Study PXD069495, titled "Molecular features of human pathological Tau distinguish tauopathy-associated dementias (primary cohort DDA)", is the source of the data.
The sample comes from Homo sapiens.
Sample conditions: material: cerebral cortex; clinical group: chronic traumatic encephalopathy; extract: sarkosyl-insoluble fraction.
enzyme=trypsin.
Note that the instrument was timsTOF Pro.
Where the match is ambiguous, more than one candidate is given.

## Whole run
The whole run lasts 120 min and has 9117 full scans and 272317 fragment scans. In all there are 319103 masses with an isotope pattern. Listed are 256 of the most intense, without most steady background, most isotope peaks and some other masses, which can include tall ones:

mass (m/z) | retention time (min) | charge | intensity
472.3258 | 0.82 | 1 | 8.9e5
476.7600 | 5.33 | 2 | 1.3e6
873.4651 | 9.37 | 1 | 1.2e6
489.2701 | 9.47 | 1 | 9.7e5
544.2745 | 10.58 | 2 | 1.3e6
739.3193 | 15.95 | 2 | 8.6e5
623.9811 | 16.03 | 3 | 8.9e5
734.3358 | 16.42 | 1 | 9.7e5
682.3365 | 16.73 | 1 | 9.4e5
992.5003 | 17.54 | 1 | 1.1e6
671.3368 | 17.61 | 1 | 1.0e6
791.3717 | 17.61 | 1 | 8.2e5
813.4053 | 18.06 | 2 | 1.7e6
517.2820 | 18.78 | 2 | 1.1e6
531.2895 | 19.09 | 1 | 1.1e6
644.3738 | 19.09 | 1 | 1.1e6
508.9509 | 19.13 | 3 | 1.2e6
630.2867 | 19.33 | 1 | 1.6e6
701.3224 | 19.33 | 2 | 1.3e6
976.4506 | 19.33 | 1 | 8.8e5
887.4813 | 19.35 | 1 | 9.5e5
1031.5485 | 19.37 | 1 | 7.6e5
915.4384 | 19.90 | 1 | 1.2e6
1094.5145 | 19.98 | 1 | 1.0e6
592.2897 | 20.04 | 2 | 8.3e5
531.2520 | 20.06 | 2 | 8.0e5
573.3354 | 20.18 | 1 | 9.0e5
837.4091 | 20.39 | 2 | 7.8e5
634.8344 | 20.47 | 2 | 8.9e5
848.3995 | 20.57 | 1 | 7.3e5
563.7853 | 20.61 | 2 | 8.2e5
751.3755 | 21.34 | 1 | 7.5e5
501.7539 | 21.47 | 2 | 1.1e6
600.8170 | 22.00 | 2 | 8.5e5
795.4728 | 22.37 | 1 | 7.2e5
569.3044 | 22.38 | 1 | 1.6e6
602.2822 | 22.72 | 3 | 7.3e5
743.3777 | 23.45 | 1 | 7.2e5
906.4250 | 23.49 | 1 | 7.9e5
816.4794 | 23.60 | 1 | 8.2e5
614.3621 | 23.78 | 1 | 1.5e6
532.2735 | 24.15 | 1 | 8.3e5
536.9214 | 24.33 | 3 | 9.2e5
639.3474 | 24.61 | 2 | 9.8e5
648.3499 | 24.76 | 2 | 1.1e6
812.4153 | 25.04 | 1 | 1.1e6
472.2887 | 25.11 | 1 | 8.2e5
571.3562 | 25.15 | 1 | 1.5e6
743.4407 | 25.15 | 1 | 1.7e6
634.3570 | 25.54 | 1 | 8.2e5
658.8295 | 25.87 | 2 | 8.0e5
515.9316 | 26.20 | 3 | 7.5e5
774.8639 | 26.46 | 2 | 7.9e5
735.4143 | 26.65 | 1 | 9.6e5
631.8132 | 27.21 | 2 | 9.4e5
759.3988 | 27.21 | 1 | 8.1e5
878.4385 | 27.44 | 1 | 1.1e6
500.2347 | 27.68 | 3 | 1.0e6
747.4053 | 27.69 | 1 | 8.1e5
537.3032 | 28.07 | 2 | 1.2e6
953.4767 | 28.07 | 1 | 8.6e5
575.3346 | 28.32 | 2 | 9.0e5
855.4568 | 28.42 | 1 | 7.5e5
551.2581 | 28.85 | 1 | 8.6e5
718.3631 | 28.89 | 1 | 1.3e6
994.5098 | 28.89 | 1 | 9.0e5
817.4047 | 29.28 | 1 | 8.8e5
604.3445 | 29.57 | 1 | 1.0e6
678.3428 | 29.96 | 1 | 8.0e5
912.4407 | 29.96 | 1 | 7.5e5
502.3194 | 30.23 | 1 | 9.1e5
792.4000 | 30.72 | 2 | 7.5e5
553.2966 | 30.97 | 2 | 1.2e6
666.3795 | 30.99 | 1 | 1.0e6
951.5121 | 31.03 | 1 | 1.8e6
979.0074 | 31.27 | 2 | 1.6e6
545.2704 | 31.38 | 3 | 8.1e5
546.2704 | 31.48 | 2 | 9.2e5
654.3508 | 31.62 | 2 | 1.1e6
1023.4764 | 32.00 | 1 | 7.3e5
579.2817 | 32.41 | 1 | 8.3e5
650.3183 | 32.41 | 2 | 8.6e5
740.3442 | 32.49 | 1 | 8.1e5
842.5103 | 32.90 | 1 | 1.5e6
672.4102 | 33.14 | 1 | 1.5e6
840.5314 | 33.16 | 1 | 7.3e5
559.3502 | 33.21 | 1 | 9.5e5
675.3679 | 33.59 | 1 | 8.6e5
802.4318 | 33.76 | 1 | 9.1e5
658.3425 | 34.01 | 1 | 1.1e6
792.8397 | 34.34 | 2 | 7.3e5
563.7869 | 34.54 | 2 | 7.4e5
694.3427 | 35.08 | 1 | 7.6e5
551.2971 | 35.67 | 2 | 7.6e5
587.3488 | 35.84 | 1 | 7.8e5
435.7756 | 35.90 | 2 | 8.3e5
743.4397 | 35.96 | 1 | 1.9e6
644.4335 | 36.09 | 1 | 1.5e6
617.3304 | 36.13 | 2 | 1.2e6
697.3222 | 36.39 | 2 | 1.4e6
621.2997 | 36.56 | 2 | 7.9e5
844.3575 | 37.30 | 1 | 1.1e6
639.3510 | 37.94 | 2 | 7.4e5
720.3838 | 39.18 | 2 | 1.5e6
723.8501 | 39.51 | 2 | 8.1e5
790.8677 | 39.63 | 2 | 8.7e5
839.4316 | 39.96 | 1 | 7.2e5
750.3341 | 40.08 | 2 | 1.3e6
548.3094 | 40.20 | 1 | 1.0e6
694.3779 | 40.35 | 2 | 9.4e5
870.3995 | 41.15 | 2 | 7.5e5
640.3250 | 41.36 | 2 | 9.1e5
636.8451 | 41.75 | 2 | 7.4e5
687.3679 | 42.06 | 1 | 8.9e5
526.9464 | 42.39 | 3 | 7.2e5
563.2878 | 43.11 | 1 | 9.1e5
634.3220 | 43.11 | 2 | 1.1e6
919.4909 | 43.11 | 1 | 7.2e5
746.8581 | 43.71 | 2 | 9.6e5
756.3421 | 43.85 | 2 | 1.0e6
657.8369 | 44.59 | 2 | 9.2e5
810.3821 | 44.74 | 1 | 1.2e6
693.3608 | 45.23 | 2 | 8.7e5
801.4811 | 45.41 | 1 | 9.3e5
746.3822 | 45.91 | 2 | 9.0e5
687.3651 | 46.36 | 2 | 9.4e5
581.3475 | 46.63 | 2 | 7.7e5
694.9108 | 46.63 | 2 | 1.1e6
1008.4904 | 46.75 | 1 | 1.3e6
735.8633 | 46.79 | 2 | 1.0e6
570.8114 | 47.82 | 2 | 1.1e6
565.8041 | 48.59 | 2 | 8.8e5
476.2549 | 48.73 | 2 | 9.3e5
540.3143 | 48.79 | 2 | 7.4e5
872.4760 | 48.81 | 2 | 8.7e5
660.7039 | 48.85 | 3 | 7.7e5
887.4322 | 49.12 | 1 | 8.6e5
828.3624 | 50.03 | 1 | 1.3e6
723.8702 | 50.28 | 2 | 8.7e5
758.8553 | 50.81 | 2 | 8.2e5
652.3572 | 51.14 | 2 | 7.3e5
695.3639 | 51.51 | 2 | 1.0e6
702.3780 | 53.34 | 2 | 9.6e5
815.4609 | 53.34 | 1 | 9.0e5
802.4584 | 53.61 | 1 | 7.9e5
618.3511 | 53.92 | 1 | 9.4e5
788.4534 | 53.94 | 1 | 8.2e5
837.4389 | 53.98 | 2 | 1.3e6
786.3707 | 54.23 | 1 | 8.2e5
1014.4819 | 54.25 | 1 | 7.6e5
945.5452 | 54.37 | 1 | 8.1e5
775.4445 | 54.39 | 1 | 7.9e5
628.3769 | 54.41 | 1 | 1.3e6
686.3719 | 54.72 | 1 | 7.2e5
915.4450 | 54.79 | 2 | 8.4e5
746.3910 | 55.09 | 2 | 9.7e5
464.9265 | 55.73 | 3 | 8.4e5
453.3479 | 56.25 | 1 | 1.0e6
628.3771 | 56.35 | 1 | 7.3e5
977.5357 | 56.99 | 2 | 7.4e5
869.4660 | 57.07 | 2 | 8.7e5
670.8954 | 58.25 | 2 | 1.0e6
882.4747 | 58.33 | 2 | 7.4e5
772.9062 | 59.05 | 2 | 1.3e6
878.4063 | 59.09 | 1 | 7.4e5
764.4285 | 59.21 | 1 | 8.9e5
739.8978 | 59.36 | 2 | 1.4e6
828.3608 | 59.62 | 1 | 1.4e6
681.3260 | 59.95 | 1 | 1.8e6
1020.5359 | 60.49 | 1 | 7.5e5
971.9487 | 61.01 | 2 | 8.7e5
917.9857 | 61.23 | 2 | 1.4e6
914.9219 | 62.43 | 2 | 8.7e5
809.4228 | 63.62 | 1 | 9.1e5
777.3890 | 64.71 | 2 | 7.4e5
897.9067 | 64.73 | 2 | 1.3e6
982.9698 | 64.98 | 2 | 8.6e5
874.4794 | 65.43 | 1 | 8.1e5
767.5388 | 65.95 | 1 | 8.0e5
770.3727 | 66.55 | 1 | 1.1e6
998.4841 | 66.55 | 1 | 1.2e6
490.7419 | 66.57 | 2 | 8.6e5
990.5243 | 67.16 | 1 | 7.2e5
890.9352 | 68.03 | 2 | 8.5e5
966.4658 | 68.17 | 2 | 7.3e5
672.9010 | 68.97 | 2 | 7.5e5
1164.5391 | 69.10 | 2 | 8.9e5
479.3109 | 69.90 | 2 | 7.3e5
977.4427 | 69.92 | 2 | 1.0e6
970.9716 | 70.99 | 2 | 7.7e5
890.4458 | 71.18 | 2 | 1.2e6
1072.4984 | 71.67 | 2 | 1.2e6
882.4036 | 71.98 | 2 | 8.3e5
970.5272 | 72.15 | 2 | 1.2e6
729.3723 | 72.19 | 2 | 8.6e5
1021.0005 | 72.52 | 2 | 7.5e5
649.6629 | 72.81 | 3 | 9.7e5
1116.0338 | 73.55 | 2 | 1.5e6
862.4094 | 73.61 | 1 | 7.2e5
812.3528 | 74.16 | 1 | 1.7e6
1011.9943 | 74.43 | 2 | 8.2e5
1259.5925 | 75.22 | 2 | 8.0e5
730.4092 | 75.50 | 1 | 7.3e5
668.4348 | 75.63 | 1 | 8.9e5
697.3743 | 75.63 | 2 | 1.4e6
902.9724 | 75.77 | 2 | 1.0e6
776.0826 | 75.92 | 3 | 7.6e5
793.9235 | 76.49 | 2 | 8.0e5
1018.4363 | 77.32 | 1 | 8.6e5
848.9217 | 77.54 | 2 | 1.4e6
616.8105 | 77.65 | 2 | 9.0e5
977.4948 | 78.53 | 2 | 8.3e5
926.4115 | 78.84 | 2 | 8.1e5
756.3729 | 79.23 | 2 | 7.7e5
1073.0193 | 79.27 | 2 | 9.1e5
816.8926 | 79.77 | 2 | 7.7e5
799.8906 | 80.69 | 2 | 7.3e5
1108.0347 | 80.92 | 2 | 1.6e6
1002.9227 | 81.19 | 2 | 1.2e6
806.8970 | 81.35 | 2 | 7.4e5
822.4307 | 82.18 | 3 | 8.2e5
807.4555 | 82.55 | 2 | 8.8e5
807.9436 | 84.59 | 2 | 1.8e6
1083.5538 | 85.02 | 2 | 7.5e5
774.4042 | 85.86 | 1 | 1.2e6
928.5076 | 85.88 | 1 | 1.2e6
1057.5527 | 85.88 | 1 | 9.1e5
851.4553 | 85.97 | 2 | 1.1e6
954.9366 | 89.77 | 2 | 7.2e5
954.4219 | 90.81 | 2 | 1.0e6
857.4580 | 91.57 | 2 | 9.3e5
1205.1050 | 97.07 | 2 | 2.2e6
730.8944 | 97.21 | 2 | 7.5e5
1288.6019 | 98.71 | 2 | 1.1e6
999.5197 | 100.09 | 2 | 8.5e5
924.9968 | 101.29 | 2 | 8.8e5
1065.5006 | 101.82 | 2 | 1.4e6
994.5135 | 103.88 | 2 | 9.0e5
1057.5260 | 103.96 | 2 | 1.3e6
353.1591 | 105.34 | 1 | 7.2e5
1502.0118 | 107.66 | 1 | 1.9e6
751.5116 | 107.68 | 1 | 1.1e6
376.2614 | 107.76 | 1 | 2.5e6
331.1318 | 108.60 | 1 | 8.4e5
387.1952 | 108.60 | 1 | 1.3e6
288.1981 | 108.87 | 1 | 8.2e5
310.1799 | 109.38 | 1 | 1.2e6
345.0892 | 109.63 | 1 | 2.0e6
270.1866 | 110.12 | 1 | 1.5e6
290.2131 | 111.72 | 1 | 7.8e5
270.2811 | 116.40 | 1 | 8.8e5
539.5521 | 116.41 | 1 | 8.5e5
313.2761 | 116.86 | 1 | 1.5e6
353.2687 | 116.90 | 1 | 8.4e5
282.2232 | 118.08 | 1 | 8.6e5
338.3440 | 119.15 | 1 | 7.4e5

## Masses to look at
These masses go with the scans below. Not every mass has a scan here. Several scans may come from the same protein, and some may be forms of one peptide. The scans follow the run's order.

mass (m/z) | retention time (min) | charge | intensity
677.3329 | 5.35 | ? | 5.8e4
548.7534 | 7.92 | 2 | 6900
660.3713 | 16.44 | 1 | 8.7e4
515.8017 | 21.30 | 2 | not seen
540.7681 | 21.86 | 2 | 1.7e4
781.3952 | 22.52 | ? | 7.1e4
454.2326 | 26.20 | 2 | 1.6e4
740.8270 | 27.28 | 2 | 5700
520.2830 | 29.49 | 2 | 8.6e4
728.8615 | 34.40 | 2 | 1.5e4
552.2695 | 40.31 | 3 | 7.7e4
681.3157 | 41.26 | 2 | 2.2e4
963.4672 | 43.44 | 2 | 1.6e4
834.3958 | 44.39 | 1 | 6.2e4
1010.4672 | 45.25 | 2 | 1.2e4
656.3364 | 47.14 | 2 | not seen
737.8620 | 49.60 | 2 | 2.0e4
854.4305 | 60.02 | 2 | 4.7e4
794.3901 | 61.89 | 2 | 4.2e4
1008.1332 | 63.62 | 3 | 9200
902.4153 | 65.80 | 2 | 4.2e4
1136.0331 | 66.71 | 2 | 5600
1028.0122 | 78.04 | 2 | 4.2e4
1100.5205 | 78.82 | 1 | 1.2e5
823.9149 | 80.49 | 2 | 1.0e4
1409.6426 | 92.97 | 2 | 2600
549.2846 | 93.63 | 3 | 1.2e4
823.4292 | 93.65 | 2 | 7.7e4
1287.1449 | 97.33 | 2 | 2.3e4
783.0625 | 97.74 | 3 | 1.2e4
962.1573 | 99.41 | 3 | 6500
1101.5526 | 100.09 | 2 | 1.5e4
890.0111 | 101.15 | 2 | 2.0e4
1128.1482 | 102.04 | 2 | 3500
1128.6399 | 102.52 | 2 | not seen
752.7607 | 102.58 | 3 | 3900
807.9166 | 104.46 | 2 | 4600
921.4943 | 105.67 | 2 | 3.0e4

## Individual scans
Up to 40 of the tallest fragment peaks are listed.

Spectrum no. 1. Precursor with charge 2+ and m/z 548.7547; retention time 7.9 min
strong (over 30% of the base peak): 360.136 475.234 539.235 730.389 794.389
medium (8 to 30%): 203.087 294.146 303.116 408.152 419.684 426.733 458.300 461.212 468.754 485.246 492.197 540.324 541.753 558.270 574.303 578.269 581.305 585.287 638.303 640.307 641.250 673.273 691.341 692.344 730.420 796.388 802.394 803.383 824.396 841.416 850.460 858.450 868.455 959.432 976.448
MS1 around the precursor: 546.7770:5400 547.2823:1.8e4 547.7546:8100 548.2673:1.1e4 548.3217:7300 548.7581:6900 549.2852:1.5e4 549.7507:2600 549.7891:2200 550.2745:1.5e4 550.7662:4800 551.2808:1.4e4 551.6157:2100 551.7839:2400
Proposed sequence: C(+71.04)QGVVC(+71.04)AM(+15.99)K (99%)
Source protein: Cold shock domain-containing protein E1 (CSDE1, O75534)
What each peak is:
mz,ion
294.146,y2
539.235,y4
638.303,y5
794.389,y7
303.116,b2
360.136,b3
558.270,b5
475.234,y4-CH4SO
574.303,y5-CH4SO
858.450,y8-CH4SO
492.197,int(VC(+71.04)AM(+15.99))

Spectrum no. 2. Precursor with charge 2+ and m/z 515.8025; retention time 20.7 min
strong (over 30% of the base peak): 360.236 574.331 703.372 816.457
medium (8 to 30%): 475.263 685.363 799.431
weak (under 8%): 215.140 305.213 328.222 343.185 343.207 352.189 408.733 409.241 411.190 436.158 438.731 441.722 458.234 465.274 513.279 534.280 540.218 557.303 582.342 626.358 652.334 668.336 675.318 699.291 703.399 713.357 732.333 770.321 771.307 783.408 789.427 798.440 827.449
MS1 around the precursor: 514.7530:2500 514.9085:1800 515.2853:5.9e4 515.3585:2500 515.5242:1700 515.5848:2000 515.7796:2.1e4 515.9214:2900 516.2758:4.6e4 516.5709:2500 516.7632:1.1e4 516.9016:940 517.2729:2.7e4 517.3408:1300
Proposed sequence: TILVERDGK (50%); TILEVRDGK (35%)
Two adjacent residues could be the other way round.
Source protein: Coiled-coil domain-containing protein 181 (CCDC181, Q5TID7), if the peptide is right
What each peak is (first sequence):
mz,ion
475.263,y4
703.372,y6
352.189,y6++
816.457,y7
408.733,y7++
465.274,y8++
215.140,b2
328.222,b3
827.449,b7
458.234,y4-NH3
685.363,y6-H2O
343.185,y6-H2O++
798.440,y7-H2O
799.431,y7-NH3

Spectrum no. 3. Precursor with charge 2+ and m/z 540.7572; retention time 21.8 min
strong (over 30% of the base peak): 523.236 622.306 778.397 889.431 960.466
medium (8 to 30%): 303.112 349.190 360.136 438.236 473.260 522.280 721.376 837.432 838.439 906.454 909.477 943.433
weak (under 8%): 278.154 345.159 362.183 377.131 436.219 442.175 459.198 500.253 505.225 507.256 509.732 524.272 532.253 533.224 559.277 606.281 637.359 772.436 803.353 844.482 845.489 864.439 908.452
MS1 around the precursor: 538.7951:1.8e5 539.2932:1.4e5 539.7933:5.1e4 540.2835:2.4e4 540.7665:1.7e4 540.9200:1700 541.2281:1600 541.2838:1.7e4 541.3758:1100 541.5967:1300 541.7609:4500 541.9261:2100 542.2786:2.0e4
Relative to scan 1, this peptide measures about 15.99 Da lighter. Recurring here: that scan's b2 and b3. Shifted by that mass: that scan's y2 to 278.154, y4 to 523.236, y5 to 622.306, y7 to 778.397.
Proposed sequence: C(+71.04)QGVVC(+71.04)AMK (99%)
Source protein: Cold shock domain-containing protein E1 (CSDE1, O75534)
What each peak is:
mz,ion
278.154,y2
349.190,y3
523.236,y4
622.306,y5
721.376,y6
778.397,y7
906.454,y8
303.112,b2
360.136,b3
459.198,b4
803.353,b7
505.225,y4-H2O
889.431,y8-NH3
442.175,b4-NH3
345.159,int(VC(+71.04)A)
377.131,int(C(+71.04)AM)

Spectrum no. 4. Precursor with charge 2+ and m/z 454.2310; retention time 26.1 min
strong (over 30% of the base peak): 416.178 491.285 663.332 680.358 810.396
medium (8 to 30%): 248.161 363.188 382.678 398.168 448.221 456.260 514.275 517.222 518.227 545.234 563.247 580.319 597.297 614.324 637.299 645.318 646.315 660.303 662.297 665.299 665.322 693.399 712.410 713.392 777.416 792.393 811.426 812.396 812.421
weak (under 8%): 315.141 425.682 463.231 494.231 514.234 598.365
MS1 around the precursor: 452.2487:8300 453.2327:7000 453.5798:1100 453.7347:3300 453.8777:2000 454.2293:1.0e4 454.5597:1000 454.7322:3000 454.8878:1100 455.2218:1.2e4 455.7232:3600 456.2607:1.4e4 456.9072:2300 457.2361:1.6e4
Proposed sequence: PFGDKDTK (99%)
Source protein: Cold shock domain-containing protein E1 (CSDE1, O75534)
What each peak is:
mz,ion
248.161,y2
363.188,y3
491.285,y4
663.332,y6
810.396,y7
660.303,b6
645.318,y6-H2O
646.315,y6-NH3
792.393,y7-H2O
416.178,int(GDKD)
448.221,int(FGDK)

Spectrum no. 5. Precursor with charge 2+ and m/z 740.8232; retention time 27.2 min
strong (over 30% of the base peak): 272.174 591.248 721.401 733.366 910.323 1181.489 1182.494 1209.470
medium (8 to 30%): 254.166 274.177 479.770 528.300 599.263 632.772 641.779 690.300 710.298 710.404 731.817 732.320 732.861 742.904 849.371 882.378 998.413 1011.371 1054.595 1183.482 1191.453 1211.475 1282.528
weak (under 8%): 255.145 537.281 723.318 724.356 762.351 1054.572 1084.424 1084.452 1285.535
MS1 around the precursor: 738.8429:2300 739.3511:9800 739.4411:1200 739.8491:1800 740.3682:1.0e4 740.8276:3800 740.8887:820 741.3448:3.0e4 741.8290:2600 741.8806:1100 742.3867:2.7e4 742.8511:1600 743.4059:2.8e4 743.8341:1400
Proposed sequence: TPTPSDSYC(+71.04)ADPR (99%)
Source protein: Apical junction component 1 homolog (AJM1, C9J069)
What each peak is:
mz,ion
272.174,y2
882.378,y7
1084.424,y9
1181.489,y10
591.248,y10++
1282.528,y11
641.779,y11++
690.300,y12++
599.263,b6
849.371,b8
1209.470,b11
255.145,y2-NH3
632.772,y11-H2O++
1191.453,b11-H2O
731.817,parent-H2O++
732.320,parent-NH3++
1182.494,y10 isotope

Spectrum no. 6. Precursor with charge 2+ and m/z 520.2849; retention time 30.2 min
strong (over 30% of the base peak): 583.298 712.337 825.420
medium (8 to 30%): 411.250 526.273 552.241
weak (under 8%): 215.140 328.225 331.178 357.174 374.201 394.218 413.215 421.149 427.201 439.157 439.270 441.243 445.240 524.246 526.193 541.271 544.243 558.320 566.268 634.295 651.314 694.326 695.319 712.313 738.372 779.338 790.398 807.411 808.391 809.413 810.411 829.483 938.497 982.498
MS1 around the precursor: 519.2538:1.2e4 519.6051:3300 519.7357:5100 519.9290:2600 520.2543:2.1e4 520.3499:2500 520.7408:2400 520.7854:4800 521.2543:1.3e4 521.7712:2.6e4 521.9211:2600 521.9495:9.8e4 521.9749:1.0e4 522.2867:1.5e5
Proposed sequence: TLLEGDHVR (99%)
Source protein: Cold shock domain-containing protein E1 (CSDE1, O75534)
What each peak is:
mz,ion
411.250,y3
526.273,y4
583.298,y5
712.337,y6
825.420,y7
413.215,y7++
938.497,y8
215.140,b2
328.225,b3
394.218,y3-NH3
566.268,y5-NH3
694.326,y6-H2O
695.319,y6-NH3
807.411,y7-H2O
808.391,y7-NH3
439.157,int(EGDH)

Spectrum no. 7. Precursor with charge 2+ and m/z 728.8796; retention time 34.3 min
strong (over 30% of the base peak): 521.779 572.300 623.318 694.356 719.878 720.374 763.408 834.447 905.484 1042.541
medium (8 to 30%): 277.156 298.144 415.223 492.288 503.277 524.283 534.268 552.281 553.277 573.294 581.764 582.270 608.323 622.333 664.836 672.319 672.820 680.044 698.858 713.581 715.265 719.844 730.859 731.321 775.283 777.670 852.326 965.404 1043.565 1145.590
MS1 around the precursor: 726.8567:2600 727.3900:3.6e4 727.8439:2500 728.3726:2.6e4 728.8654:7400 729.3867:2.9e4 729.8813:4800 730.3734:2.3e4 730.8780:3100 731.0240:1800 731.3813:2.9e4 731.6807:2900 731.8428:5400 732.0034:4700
Proposed sequence: ELATHAAPLGSYAR (90%)
Source protein: Apical junction component 1 homolog (AJM1, C9J069)
What each peak is:
mz,ion
553.277,y5
763.408,y7
834.447,y8
905.484,y9
1042.541,y10
521.779,y10++
572.300,y11++
415.223,b4
552.281,b5
623.318,b6
694.356,b7
534.268,b5-H2O
524.283,a5
719.878,parent-H2O++
720.374,parent-NH3++

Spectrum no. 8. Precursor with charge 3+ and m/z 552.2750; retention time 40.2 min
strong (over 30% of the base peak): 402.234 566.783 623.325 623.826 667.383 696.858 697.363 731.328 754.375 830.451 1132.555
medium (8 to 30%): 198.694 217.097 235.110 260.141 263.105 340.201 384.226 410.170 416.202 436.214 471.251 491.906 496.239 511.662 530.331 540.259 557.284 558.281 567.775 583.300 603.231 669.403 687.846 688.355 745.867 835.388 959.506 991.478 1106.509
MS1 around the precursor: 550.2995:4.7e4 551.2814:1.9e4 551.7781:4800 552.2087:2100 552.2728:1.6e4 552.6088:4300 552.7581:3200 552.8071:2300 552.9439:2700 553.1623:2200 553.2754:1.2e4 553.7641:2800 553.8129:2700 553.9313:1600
Proposed sequence: FDFLC(+71.04)QYHKPASK (99%)
Source protein: Obg-like ATPase 1 (OLA1, Q9NTK5)
What each peak is:
mz,ion
402.234,y4
530.331,y5
667.383,y6
830.451,y7
1132.555,y9
566.783,y9++
623.325,y10++
696.858,y11++
754.375,y12++
263.105,b2
410.170,b3
384.226,y4-H2O
471.251,y8-NH3++
687.846,y11-H2O++
688.355,y11-NH3++
745.867,y12-NH3++
235.110,a2
557.284,int(QYHK)
603.231,int(C(+71.04)QYH)
623.826,y10++ isotope
697.363,y11++ isotope

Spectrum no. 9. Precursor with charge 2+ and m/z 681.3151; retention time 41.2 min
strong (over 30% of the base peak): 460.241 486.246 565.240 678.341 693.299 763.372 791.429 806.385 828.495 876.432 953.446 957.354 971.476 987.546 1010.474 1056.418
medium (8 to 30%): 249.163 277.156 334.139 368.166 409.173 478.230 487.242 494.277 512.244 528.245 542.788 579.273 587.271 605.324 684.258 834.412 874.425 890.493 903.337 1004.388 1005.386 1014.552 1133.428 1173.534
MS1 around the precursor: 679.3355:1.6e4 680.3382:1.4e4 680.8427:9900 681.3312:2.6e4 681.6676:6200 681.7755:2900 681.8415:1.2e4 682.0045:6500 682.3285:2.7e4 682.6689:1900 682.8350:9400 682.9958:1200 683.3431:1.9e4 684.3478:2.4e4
Proposed sequence: TSYGFIQC(+71.04)SER (99%)
Source protein: Cold shock domain-containing protein E1 (CSDE1, O75534)
What each peak is:
mz,ion
565.240,y4
693.299,y5
806.385,y6
953.446,y7
1010.474,y8
1173.534,y9
587.271,y9++
409.173,b4
334.139,b3-H2O

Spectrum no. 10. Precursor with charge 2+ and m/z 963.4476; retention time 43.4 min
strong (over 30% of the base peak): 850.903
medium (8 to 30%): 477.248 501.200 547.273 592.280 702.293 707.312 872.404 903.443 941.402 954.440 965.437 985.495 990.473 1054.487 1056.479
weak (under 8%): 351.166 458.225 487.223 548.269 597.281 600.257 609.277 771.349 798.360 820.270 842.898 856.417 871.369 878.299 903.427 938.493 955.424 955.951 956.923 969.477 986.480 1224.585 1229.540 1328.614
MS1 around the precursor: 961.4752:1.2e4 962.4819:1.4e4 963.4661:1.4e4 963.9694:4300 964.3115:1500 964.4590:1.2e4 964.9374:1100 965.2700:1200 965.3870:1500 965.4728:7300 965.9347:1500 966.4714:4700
Proposed sequence: EKEAEDGIIAYDDC(+71.04)GVK (90%)
Source protein: Cold shock domain-containing protein E1 (CSDE1, O75534)
What each peak is:
mz,ion
477.248,y4
592.280,y5
707.312,y6
941.402,y8
1054.487,y9
1224.585,y11
458.225,b4
702.293,b6
872.404,b8
985.495,b9
954.440,parent-H2O++

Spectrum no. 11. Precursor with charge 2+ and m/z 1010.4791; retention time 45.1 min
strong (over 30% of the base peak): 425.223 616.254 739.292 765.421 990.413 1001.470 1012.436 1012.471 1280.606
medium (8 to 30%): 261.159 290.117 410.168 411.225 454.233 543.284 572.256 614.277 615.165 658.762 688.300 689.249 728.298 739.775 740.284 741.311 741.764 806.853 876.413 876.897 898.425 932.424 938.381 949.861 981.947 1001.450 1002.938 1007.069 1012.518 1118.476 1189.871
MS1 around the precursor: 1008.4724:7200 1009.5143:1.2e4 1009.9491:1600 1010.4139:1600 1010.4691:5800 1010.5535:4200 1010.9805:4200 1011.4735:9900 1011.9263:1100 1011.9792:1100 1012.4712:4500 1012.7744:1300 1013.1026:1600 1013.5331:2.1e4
Proposed sequence: unidentified

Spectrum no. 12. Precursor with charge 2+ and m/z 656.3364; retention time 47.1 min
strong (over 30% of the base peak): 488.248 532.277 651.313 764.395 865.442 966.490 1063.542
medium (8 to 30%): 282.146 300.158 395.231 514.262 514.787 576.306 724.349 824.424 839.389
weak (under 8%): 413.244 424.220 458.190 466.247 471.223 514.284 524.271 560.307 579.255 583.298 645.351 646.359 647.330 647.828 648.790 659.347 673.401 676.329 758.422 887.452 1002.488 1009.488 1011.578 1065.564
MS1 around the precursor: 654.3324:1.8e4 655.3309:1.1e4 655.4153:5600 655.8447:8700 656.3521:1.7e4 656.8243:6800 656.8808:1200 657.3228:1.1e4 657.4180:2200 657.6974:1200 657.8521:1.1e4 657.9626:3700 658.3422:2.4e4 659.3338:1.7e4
Proposed sequence: FTPTTIYPTDR (99%)
Source protein: Apical junction component 1 homolog (AJM1, C9J069)
What each peak is:
mz,ion
488.248,y4
651.313,y5
764.395,y6
865.442,y7
966.490,y8
1063.542,y9
532.277,y9++
824.424,b7
471.223,y4-NH3
424.220,y7-H2O++
647.330,parent-H2O++
647.828,parent-NH3++
282.146,int(TPT-H2O)
300.158,int(TPT)
576.306,int(PTTIY)

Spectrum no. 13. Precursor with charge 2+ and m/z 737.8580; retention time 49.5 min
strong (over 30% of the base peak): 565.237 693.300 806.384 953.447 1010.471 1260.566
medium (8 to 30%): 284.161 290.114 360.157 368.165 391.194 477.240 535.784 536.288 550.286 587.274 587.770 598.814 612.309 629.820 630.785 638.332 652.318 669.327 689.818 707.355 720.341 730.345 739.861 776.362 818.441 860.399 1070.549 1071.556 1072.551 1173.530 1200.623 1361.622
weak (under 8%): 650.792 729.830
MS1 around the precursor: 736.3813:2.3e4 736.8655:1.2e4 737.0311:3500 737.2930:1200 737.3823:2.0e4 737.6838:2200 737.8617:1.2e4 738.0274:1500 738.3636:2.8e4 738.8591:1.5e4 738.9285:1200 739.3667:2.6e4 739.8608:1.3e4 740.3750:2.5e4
Against scan 9, the neutral mass is about 113.09 Da heavier. Recurring here: scan 9's y4, y5, y6, y7, y8, y9 and y9++.
Proposed sequence: LTSYGFIQC(+71.04)SER (99%)
Source protein: Cold shock domain-containing protein E1 (CSDE1, O75534)
What each peak is:
mz,ion
391.194,y3
565.237,y4
693.300,y5
806.384,y6
953.447,y7
1010.471,y8
1173.530,y9
587.274,y9++
1260.566,y10
630.785,y10++
1361.622,y11
669.327,b6
284.161,b3-H2O
587.770,y9++ isotope

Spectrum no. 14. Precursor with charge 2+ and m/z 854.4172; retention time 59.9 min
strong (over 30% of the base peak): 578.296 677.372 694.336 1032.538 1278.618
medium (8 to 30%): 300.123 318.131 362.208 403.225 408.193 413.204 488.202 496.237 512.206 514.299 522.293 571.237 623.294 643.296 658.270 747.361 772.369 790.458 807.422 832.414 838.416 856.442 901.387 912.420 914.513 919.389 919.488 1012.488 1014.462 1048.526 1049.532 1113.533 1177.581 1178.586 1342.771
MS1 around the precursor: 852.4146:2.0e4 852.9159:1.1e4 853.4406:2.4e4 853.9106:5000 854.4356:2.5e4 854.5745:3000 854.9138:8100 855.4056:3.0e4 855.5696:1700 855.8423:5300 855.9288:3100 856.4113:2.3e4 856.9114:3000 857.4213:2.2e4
Proposed sequence: DVEGSTSPQIGDKVEF (90%)
Source protein: Cold shock domain-containing protein E1 (CSDE1, O75534)
What each peak is:
mz,ion
522.293,y4
694.336,y6
807.422,y7
1032.538,y9
747.361,y14++
488.202,b5
901.387,b9
1014.462,b10
571.237,b6-H2O
658.270,b7-H2O

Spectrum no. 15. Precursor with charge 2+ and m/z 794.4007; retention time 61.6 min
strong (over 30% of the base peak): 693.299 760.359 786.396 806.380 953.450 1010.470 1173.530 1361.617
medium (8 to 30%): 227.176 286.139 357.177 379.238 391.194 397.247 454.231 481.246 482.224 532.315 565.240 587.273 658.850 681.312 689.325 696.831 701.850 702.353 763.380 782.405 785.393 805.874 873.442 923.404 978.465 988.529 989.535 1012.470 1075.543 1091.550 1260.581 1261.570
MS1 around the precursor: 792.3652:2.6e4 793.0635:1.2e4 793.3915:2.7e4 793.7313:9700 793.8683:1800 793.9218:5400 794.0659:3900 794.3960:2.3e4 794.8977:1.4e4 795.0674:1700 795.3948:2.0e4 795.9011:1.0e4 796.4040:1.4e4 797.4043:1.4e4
Against scan 13, this peptide measures about 113.09 Da heavier. Shared peaks include that scan's y4, y5, y6, y7, y8, y9, y9++ and y11. Moved by the same mass: that scan's b6 to 782.405 (b7 here).
Proposed sequence: LLTSYGFIQC(+71.04)SER (99%)
Source protein: Cold shock domain-containing protein E1 (CSDE1, O75534)
What each peak is:
mz,ion
391.194,y3
565.240,y4
693.299,y5
806.380,y6
953.450,y7
1010.470,y8
1173.530,y9
587.273,y9++
1361.617,y11
681.312,y11++
227.176,b2
782.405,b7
397.247,b4-H2O
785.393,parent-H2O++
481.246,int(YGFI)

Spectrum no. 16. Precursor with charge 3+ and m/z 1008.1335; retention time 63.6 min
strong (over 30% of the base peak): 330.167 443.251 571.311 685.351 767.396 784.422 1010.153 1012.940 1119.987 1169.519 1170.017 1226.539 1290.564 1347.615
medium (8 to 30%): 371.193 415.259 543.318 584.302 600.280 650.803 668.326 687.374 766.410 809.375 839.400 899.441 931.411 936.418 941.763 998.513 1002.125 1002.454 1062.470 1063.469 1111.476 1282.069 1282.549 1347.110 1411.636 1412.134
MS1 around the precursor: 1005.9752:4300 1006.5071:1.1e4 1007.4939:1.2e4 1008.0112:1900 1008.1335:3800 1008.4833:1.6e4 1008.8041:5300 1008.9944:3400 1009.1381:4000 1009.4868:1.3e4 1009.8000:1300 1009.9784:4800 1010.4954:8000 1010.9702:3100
Proposed sequence: SIEIQNVDVYDEGPYTC(+71.04)SVQTDNHPK (99%)
Source protein: Neurotrimin (NTM, Q9P121)
What each peak is:
mz,ion
839.400,y7
600.280,y10++
650.803,y11++
809.375,y14++
931.411,y16++
1012.940,y17++
1062.470,y18++
1119.987,y19++
1169.519,y20++
1226.539,y21++
1290.564,y22++
1347.110,y23++
1411.636,y24++
330.167,b3
443.251,b4
571.311,b5
685.351,b6
784.422,b7
899.441,b8
998.513,b9
1111.476,y19-NH3++
1282.069,y22-NH3++
668.326,b6-NH3
766.410,b7-H2O
767.396,b7-NH3
415.259,a4
543.318,a5
1002.125,parent-H2O+++
1002.454,parent-NH3+++
371.193,int(EIQ)
1170.017,y20++ isotope
1347.615,y23++ isotope
1412.134,y24++ isotope

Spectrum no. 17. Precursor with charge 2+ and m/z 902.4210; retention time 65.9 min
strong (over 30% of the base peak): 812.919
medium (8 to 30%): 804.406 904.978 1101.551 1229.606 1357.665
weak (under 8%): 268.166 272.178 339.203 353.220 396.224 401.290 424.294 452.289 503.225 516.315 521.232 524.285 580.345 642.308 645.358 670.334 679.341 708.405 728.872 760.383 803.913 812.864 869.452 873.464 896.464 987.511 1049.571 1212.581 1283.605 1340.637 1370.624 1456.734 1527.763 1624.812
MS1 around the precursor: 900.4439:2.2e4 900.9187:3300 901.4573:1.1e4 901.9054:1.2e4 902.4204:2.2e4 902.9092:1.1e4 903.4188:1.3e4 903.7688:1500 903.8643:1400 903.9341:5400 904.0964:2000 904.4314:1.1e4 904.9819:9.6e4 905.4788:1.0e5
Proposed sequence: GSFAASPGPTFDAYYPR (60%)
Source protein: Apical junction component 1 homolog (AJM1, C9J069), if the peptide is right
What each peak is:
mz,ion
1283.605,y11
642.308,y11++
1370.624,y12
521.232,b6
503.225,b6-H2O

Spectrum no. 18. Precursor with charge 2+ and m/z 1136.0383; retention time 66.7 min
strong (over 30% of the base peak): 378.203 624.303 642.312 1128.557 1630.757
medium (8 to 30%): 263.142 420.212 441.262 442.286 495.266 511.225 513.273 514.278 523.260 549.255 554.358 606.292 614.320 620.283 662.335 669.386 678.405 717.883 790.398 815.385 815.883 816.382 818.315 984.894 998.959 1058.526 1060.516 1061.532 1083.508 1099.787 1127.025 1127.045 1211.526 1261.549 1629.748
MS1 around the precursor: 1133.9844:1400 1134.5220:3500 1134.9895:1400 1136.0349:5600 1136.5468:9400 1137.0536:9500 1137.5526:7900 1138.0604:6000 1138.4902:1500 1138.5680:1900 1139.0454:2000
Proposed sequence: YLTYTPEDVEGNVQLETGDK (90%)
Source protein: Cold shock domain-containing protein E1 (CSDE1, O75534)
What each peak is:
mz,ion
420.212,y4
549.255,y5
662.335,y6
790.398,y7
1060.516,y10
1629.748,y15
815.385,y15++
378.203,b3
642.312,b5
1211.526,b10
523.260,b4-H2O
624.303,b5-H2O
614.320,a5
1127.025,parent-H2O++
815.883,y15++ isotope
816.382,y15++ 2nd isotope

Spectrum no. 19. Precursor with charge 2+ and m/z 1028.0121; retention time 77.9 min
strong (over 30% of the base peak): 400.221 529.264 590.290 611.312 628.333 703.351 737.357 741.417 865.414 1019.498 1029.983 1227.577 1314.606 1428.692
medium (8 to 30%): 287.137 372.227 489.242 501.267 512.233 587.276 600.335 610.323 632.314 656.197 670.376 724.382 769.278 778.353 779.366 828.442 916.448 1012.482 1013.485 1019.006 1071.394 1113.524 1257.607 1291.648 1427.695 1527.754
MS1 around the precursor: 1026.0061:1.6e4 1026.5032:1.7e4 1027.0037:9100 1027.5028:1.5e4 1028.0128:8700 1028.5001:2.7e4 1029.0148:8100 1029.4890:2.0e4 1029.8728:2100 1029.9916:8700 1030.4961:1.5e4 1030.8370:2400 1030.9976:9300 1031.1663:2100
Proposed sequence: ATNIEVLSNTFQFTNEAR (99%)
Source protein: Cold shock domain-containing protein E1 (CSDE1, O75534)
What each peak is:
mz,ion
489.242,y4
590.290,y5
737.357,y6
865.414,y7
1012.482,y8
1113.524,y9
1227.577,y10
1314.606,y11
1427.695,y12
287.137,b3
400.221,b4
529.264,b5
628.333,b6
741.417,b7
828.442,b8
512.233,b5-NH3
610.323,b6-H2O
611.312,b6-NH3
724.382,b7-NH3
372.227,a4
501.267,a5
600.335,a6
1019.006,parent-H2O++
1019.498,parent-NH3++
1013.485,y8 isotope
1428.692,y12 isotope

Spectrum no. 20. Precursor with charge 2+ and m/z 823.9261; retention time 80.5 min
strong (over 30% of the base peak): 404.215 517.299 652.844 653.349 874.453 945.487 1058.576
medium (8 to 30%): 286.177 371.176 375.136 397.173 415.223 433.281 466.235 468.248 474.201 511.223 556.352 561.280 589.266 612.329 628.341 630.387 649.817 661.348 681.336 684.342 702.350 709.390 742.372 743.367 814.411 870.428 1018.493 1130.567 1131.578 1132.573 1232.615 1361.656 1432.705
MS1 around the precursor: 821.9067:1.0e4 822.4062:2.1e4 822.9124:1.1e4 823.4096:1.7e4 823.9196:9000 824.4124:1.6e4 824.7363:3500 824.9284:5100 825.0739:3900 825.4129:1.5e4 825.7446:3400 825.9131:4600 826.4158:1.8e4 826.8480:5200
Proposed sequence: TIAEC(+71.04)LADELIN(+0.98)AAK (90%)
Source protein: Small ribosomal subunit protein uS7 (RPS5, P46782)
What each peak is:
mz,ion
404.215,y4
517.299,y5
630.387,y6
874.453,y8
945.487,y9
1058.576,y10
1232.615,y11
1361.656,y12
681.336,y12++
1432.705,y13
286.177,b3
415.223,b4
589.266,b5
702.350,b6
684.342,b6-H2O
375.136,int(AEC(+71.04))
474.201,int(C(+71.04)LAD)

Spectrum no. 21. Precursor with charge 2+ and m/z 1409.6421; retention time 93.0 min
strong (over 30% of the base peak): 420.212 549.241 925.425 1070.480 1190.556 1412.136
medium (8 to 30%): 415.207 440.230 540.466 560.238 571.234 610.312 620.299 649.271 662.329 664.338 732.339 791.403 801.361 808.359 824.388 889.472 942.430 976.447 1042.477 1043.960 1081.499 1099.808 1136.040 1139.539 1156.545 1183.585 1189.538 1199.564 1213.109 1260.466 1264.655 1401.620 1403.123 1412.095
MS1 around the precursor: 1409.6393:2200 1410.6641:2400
Relative to scan 18, the neutral mass is about 547.21 Da heavier. Shared peaks include scan 18's y4 and y6. Moved by the same mass: that scan's b3 to 925.425 (b8 here), b5 to 1189.538 (b10 here).
Proposed sequence: N(+0.98)GEVFYLTYTPEDVEGNVQLETGDK (65%)
Source protein: Cold shock domain-containing protein E1 (CSDE1, O75534), if the peptide is right
What each peak is:
mz,ion
420.212,y4
549.241,y5
662.329,y6
889.472,y8
1136.040,y20++
824.388,b7
925.425,b8
1189.538,b10
1070.480,b9-H2O

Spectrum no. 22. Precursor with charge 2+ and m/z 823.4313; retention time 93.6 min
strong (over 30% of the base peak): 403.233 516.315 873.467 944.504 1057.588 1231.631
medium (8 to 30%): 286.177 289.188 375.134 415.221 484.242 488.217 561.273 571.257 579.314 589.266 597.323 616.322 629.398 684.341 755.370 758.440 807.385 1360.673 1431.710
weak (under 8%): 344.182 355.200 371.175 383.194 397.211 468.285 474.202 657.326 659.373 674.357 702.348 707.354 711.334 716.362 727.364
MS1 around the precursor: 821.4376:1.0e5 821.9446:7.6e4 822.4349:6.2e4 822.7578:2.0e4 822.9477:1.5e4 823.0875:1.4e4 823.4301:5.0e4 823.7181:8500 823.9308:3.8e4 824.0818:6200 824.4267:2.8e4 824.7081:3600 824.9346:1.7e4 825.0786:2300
Relative to scan 20, this peptide measures about 0.99 Da lighter. Shared peaks include scan 20's b3, b4, b5 and b6. Shifted by that mass: that scan's y4 to 403.233, y5 to 516.315, y6 to 629.398, y8 to 873.467, y9 to 944.504.
Proposed sequence: TIAEC(+71.04)LADELINAAK (99%)
Source protein: Small ribosomal subunit protein uS7 (RPS5, P46782)
What each peak is:
mz,ion
289.188,y3
403.233,y4
516.315,y5
629.398,y6
758.440,y7
873.467,y8
944.504,y9
1057.588,y10
1231.631,y11
616.322,y11++
1360.673,y12
1431.710,y13
716.362,y13++
286.177,b3
415.221,b4
589.266,b5
702.348,b6
707.354,y13-H2O++
397.211,b4-H2O
571.257,b5-H2O
684.341,b6-H2O
755.370,b7-H2O
561.273,a5
674.357,a6
375.134,int(AEC(+71.04))
474.202,int(C(+71.04)LAD)
488.217,int(IAEC(+71.04))

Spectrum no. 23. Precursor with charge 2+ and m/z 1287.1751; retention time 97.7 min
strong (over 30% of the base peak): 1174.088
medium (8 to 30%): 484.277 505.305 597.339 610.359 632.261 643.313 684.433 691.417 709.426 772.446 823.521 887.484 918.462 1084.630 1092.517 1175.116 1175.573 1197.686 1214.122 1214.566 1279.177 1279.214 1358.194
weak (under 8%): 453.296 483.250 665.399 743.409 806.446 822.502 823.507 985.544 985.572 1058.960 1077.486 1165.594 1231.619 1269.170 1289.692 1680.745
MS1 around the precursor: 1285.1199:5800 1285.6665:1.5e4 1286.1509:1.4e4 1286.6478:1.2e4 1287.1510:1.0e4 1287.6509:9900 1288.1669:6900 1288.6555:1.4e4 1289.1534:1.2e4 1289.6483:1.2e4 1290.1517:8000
Proposed sequence: LLPQGTVIFEDISIEHFEGTVTK (90%)
Source protein: Cold shock domain-containing protein E1 (CSDE1, O75534)
What each peak is:
mz,ion
505.305,y5
918.462,y8
1174.088,y21++
610.359,b6
709.426,b7
822.502,b8
1214.122,b22++
1165.594,y21-NH3++
691.417,b7-H2O

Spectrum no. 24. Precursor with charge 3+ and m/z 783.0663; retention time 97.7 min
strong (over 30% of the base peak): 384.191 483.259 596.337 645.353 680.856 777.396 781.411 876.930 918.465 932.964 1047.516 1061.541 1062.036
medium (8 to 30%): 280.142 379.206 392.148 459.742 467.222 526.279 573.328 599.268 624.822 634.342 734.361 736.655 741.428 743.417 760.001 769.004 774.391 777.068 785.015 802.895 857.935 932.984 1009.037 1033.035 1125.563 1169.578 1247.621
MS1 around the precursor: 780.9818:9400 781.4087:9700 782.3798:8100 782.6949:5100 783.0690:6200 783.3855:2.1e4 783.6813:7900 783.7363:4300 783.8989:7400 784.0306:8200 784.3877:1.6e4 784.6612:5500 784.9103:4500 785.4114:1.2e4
Compared with scan 23, this peptide measures about 226.16 Da lighter. The peaks in common include that scan's y8. Moved by the same mass: scan 23's b6 to 384.191 (b4 here), b7 to 483.259 (b5 here), b8 to 596.337 (b6 here).
Proposed sequence: PQGTVIFEDISIEHFEGTVTK (99%)
Source protein: Cold shock domain-containing protein E1 (CSDE1, O75534)
What each peak is:
mz,ion
634.342,y6
781.411,y7
918.465,y8
459.742,y8++
1047.516,y9
1247.621,y11
680.856,y12++
802.895,y14++
932.964,y16++
1033.035,y18++
1061.541,y19++
1125.563,y20++
384.191,b4
483.259,b5
596.337,b6
743.417,b7
1169.578,b11-H2O
777.068,parent-H2O+++
777.396,parent-NH3+++
392.148,int(FED)
1062.036,y19++ isotope

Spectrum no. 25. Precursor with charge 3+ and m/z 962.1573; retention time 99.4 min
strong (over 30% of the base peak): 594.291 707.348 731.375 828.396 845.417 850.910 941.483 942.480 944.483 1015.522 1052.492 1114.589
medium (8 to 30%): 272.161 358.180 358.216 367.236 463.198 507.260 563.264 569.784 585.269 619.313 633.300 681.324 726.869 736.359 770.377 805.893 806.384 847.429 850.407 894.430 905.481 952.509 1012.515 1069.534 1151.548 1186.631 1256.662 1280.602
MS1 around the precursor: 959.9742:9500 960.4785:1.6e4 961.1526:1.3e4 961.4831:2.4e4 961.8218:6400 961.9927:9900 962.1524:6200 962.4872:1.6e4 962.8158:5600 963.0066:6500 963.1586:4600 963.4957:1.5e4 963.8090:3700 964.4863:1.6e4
Proposed sequence: SPFYVSFLAGC(+71.04)VAGSAAAVAVNPC(+71.04)DVVK (90%)
Source protein: Mitochondrial glutamate carrier 1 (SLC25A22, Q9H936)
What each peak is:
mz,ion
731.375,y6
845.417,y7
944.483,y8
1015.522,y9
1114.589,y10
1256.662,y12
594.291,b5
681.324,b6
828.396,b7
941.483,b8
1012.515,b9
1069.534,b10
507.260,int(PFYV)
585.269,int(PC(+71.04)DVV)
942.480,b8 isotope

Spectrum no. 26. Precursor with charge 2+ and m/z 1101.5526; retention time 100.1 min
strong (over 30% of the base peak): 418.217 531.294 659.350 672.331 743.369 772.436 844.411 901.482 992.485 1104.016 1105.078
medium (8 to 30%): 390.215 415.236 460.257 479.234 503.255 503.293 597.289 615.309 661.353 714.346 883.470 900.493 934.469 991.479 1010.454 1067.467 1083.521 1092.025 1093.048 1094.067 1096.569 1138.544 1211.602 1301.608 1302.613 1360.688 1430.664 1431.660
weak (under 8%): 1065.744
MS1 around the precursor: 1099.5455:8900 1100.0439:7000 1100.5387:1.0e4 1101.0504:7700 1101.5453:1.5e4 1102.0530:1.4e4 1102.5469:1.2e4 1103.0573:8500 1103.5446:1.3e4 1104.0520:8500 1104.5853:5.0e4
Proposed sequence: AGFAALQLEYFFTAGPDEVR (99%)
Source protein: Obg-like ATPase 1 (OLA1, Q9NTK5)
What each peak is:
mz,ion
615.309,y5
672.331,y6
743.369,y7
844.411,y8
991.479,y9
1138.544,y10
1301.608,y11
1430.664,y12
531.294,b6
659.350,b7
772.436,b8
901.482,b9
1211.602,b11
597.289,y5-H2O
883.470,b9-H2O
503.293,a6
1093.048,parent-NH3++
1302.613,y11 isotope
1431.660,y12 isotope

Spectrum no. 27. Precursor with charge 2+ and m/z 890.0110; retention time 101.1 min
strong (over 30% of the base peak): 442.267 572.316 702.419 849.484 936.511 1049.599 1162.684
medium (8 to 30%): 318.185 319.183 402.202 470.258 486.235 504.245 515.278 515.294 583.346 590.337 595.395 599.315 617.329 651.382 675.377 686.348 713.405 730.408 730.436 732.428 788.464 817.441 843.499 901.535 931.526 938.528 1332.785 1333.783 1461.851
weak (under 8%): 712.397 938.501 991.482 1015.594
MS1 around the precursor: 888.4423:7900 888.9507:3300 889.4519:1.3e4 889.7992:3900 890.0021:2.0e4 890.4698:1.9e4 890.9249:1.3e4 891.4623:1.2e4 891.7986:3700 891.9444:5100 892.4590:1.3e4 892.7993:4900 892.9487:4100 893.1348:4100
Proposed sequence: FGLEGLLLSPTYLSLR (99%)
Source protein: Apical junction component 1 homolog (AJM1, C9J069)
What each peak is:
mz,ion
651.382,y5
849.484,y7
936.511,y8
1049.599,y9
1162.684,y10
1332.785,y12
318.185,b3
504.245,b5
617.329,b6
730.408,b7
843.499,b8
486.235,b5-H2O
599.315,b6-H2O
712.397,b7-H2O
702.419,a7
1333.783,y12 isotope

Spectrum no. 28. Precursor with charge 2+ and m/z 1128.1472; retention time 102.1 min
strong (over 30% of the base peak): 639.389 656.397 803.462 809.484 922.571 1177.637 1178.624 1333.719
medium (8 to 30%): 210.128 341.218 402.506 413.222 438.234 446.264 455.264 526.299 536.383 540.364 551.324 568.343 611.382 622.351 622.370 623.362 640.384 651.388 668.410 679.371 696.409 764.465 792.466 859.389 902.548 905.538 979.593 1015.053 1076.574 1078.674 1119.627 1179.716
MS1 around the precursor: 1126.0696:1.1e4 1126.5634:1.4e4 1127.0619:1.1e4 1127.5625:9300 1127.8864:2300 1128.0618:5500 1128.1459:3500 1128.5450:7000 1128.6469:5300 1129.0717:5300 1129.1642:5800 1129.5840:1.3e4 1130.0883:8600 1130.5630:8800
Proposed sequence: LINGGIAGLIGVTC(+71.04)VFPIDLAK (99%)
Source protein: Mitochondrial glutamate carrier 1 (SLC25A22, Q9H936)
What each peak is:
mz,ion
446.264,y4
656.397,y6
803.462,y7
902.548,y8
1076.574,y9
1177.637,y10
1333.719,y12
1015.053,y20++
341.218,b3
455.264,b5
568.343,b6
639.389,b7
696.409,b8
809.484,b9
922.571,b10
979.593,b11
1078.674,b12
1179.716,b13
438.234,b5-NH3
551.324,b6-NH3
622.351,b7-NH3
679.371,b8-NH3
792.466,b9-NH3
905.538,b10-NH3
668.410,a8
1119.627,parent-NH3++

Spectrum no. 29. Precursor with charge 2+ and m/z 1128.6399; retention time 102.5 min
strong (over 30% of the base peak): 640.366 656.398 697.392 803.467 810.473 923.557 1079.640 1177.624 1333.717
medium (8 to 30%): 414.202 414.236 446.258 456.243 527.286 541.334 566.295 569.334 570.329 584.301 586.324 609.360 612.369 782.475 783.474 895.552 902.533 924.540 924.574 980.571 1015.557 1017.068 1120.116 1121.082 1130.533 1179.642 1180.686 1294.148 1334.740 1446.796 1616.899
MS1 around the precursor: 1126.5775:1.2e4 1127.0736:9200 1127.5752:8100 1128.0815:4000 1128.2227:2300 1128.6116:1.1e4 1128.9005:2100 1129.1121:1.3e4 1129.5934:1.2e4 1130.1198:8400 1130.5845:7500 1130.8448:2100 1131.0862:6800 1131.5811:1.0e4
Against scan 28, this peptide measures about 0.99 Da heavier. Recurring here: that scan's y4, y6, y7, y8, y10 and y12. Moved by the same mass: that scan's b5 to 456.243, b6 to 569.334, b7 to 640.366, b8 to 697.392, b9 to 810.473.
Proposed sequence: LIN(+0.98)GGIAGLIGVTC(+71.04)VFPIDLAK (95%)
Source protein: Mitochondrial glutamate carrier 1 (SLC25A22, Q9H936)
What each peak is:
mz,ion
446.258,y4
656.398,y6
803.467,y7
902.533,y8
1177.624,y10
1333.717,y12
1446.796,y13
1616.899,y15
1015.557,y20++
456.243,b5
569.334,b6
640.366,b7
697.392,b8
810.473,b9
923.557,b10
980.571,b11
1079.640,b12
1180.686,b13
541.334,y5-H2O
612.369,a7
782.475,a9
1120.116,parent-NH3++

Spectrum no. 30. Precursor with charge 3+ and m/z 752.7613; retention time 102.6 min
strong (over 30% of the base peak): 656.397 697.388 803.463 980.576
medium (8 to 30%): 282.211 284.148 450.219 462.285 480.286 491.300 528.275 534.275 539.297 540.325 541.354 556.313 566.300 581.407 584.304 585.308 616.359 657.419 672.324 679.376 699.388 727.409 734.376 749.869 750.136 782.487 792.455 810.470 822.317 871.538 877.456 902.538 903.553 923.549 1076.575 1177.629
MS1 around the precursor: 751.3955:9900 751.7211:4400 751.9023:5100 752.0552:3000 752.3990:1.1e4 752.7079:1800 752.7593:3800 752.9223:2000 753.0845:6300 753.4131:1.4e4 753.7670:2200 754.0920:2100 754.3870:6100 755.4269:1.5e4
The same neutral mass as scan 29, in a different charge state and at about the same time. The peaks in common include scan 29's b8, b9, b10, b11, y6, y7, y8 and y10.
Proposed sequence: LIN(+0.98)GGIAGLIGVTC(+71.04)VFPIDLAK (80%)
Source protein: Mitochondrial glutamate carrier 1 (SLC25A22, Q9H936), if the peptide is right
What each peak is:
mz,ion
656.397,y6
803.463,y7
902.538,y8
1076.575,y9
1177.629,y10
697.388,b8
810.470,b9
923.549,b10
980.576,b11
679.376,b8-H2O
792.455,b9-H2O

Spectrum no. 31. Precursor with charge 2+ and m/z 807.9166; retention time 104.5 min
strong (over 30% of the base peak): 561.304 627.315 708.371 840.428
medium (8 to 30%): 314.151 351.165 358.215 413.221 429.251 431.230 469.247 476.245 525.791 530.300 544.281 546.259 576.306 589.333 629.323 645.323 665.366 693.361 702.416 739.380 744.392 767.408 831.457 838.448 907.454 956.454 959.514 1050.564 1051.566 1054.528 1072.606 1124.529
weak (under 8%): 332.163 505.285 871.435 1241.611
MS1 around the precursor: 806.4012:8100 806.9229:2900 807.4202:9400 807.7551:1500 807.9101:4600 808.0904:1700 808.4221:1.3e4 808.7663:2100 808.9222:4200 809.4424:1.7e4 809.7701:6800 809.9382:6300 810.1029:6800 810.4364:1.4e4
Proposed sequence: DVPFSVVYFPLFAN (90%)
Source protein: Mitochondrial glutamate carrier 1 (SLC25A22, Q9H936)
What each peak is:
mz,ion
351.165,y3
561.304,y5
708.371,y6
871.435,y7
546.259,b5
645.323,b6
744.392,b7
907.454,b8
1054.528,b9
544.281,y5-NH3
627.315,b6-H2O
314.151,int(PFS-H2O)
332.163,int(PFS)
358.215,int(FPL)
429.251,int(PLFA)
431.230,int(VPFS)
530.300,int(PFSVV)
693.361,int(PFSVVY)

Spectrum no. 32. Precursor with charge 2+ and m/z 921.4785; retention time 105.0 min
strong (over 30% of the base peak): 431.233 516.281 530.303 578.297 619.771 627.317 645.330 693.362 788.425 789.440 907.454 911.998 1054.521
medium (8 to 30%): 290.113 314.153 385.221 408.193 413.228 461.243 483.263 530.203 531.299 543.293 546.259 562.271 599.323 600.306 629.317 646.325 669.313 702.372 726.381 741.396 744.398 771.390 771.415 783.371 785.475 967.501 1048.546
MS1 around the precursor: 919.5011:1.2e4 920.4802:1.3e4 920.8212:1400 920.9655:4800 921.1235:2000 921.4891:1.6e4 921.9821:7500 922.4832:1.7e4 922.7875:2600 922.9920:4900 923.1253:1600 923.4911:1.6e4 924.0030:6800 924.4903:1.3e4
Compared with scan 31, the neutral mass is about 227.12 Da heavier. The peaks in common include that scan's b5, b6, b7, b8 and b9. Shifted by that mass: scan 31's y3 to 578.297 (y5 here), y5 to 788.425 (y7 here).
Proposed sequence: DVPFSVVYFPLFANLN (90%)
Source protein: Mitochondrial glutamate carrier 1 (SLC25A22, Q9H936)
What each peak is:
mz,ion
431.233,y4
578.297,y5
788.425,y7
546.259,b5
645.330,b6
744.398,b7
907.454,b8
1054.521,b9
771.415,y7-NH3
627.317,b6-H2O
726.381,b7-H2O
408.193,int(YFP)
530.303,int(PFSVV)
543.293,int(PLFAN)
693.362,int(PFSVVY)

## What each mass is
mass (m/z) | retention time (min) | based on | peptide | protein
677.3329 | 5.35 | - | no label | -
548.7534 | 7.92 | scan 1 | C(+71.04)QGVVC(+71.04)AM(+15.99)K | CSDE1
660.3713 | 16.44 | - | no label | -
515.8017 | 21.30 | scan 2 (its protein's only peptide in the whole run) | TILVERDGK (only a guess) | CCDC181, if the peptide is right (rests on one peptide)
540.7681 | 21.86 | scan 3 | C(+71.04)QGVVC(+71.04)AMK | CSDE1
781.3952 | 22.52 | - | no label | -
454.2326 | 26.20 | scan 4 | PFGDKDTK | CSDE1
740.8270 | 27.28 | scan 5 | TPTPSDSYC(+71.04)ADPR | AJM1
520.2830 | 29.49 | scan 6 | TLLEGDHVR | CSDE1
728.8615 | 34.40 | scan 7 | ELATHAAPLGSYAR | AJM1
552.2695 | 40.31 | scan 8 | FDFLC(+71.04)QYHKPASK | OLA1
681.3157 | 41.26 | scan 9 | TSYGFIQC(+71.04)SER | CSDE1
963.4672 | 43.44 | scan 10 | EKEAEDGIIAYDDC(+71.04)GVK | CSDE1
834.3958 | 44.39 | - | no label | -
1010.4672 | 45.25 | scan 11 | no label | -
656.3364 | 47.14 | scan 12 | FTPTTIYPTDR | AJM1
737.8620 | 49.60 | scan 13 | LTSYGFIQC(+71.04)SER | CSDE1
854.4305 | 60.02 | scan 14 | DVEGSTSPQIGDKVEF | CSDE1
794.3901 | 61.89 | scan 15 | LLTSYGFIQC(+71.04)SER | CSDE1
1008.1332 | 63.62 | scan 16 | SIEIQNVDVYDEGPYTC(+71.04)SVQTDNHPK | NTM
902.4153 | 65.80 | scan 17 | GSFAASPGPTFDAYYPR (uncertain) | AJM1, if the peptide is right
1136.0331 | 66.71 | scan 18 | YLTYTPEDVEGNVQLETGDK | CSDE1
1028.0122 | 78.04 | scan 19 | ATNIEVLSNTFQFTNEAR | CSDE1
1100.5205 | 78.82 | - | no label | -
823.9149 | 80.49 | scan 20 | TIAEC(+71.04)LADELIN(+0.98)AAK | RPS5
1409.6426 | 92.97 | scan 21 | N(+0.98)GEVFYLTYTPEDVEGNVQLETGDK (uncertain) | CSDE1, if the peptide is right
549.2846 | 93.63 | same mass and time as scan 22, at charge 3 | TIAEC(+71.04)LADELINAAK | RPS5
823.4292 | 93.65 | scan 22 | TIAEC(+71.04)LADELINAAK | RPS5
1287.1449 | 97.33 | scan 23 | LLPQGTVIFEDISIEHFEGTVTK | CSDE1
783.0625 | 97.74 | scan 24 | PQGTVIFEDISIEHFEGTVTK | CSDE1
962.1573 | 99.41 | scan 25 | SPFYVSFLAGC(+71.04)VAGSAAAVAVNPC(+71.04)DVVK | SLC25A22
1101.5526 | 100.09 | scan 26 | AGFAALQLEYFFTAGPDEVR | OLA1
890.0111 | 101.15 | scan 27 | FGLEGLLLSPTYLSLR | AJM1
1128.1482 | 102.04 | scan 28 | LINGGIAGLIGVTC(+71.04)VFPIDLAK | SLC25A22
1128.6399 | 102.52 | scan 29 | LIN(+0.98)GGIAGLIGVTC(+71.04)VFPIDLAK | SLC25A22
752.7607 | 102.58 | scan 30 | LIN(+0.98)GGIAGLIGVTC(+71.04)VFPIDLAK (uncertain) | SLC25A22, if the peptide is right
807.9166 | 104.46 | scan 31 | DVPFSVVYFPLFAN | SLC25A22
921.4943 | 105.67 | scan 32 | DVPFSVVYFPLFANLN | SLC25A22

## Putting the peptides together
- Scans 1, 3, 4, 6, 9, 10, 13, 14, 15, 18, 19, 23 and 24: 12 peptides of Cold shock domain-containing protein E1 (CSDE1, O75534). These scans cover residues 33-45, 138-157, 186-194, 247-269, 298-305, 309-317, 331-348, 451-467 and 476-491 of its 798 residues. Scan 21 may belong here too.
- Scans 5, 7, 12 and 27: 4 peptides of Apical junction component 1 homolog (AJM1, C9J069). These scans cover residues 238-250, 768-797 and 934-944 of its 976 residues. Scan 17 may belong here too.
- Scans 8 and 26: 2 peptides of Obg-like ATPase 1 (OLA1, Q9NTK5). These scans cover residues 71-83 and 298-317 of its 396 residues.
- Scans 25, 28, 29, 31 and 32: 4 peptides of Mitochondrial glutamate carrier 1 (SLC25A22, Q9H936). These scans cover residues 12-33, 197-212 and 223-250 of its 323 residues. Scan 30 may belong here too.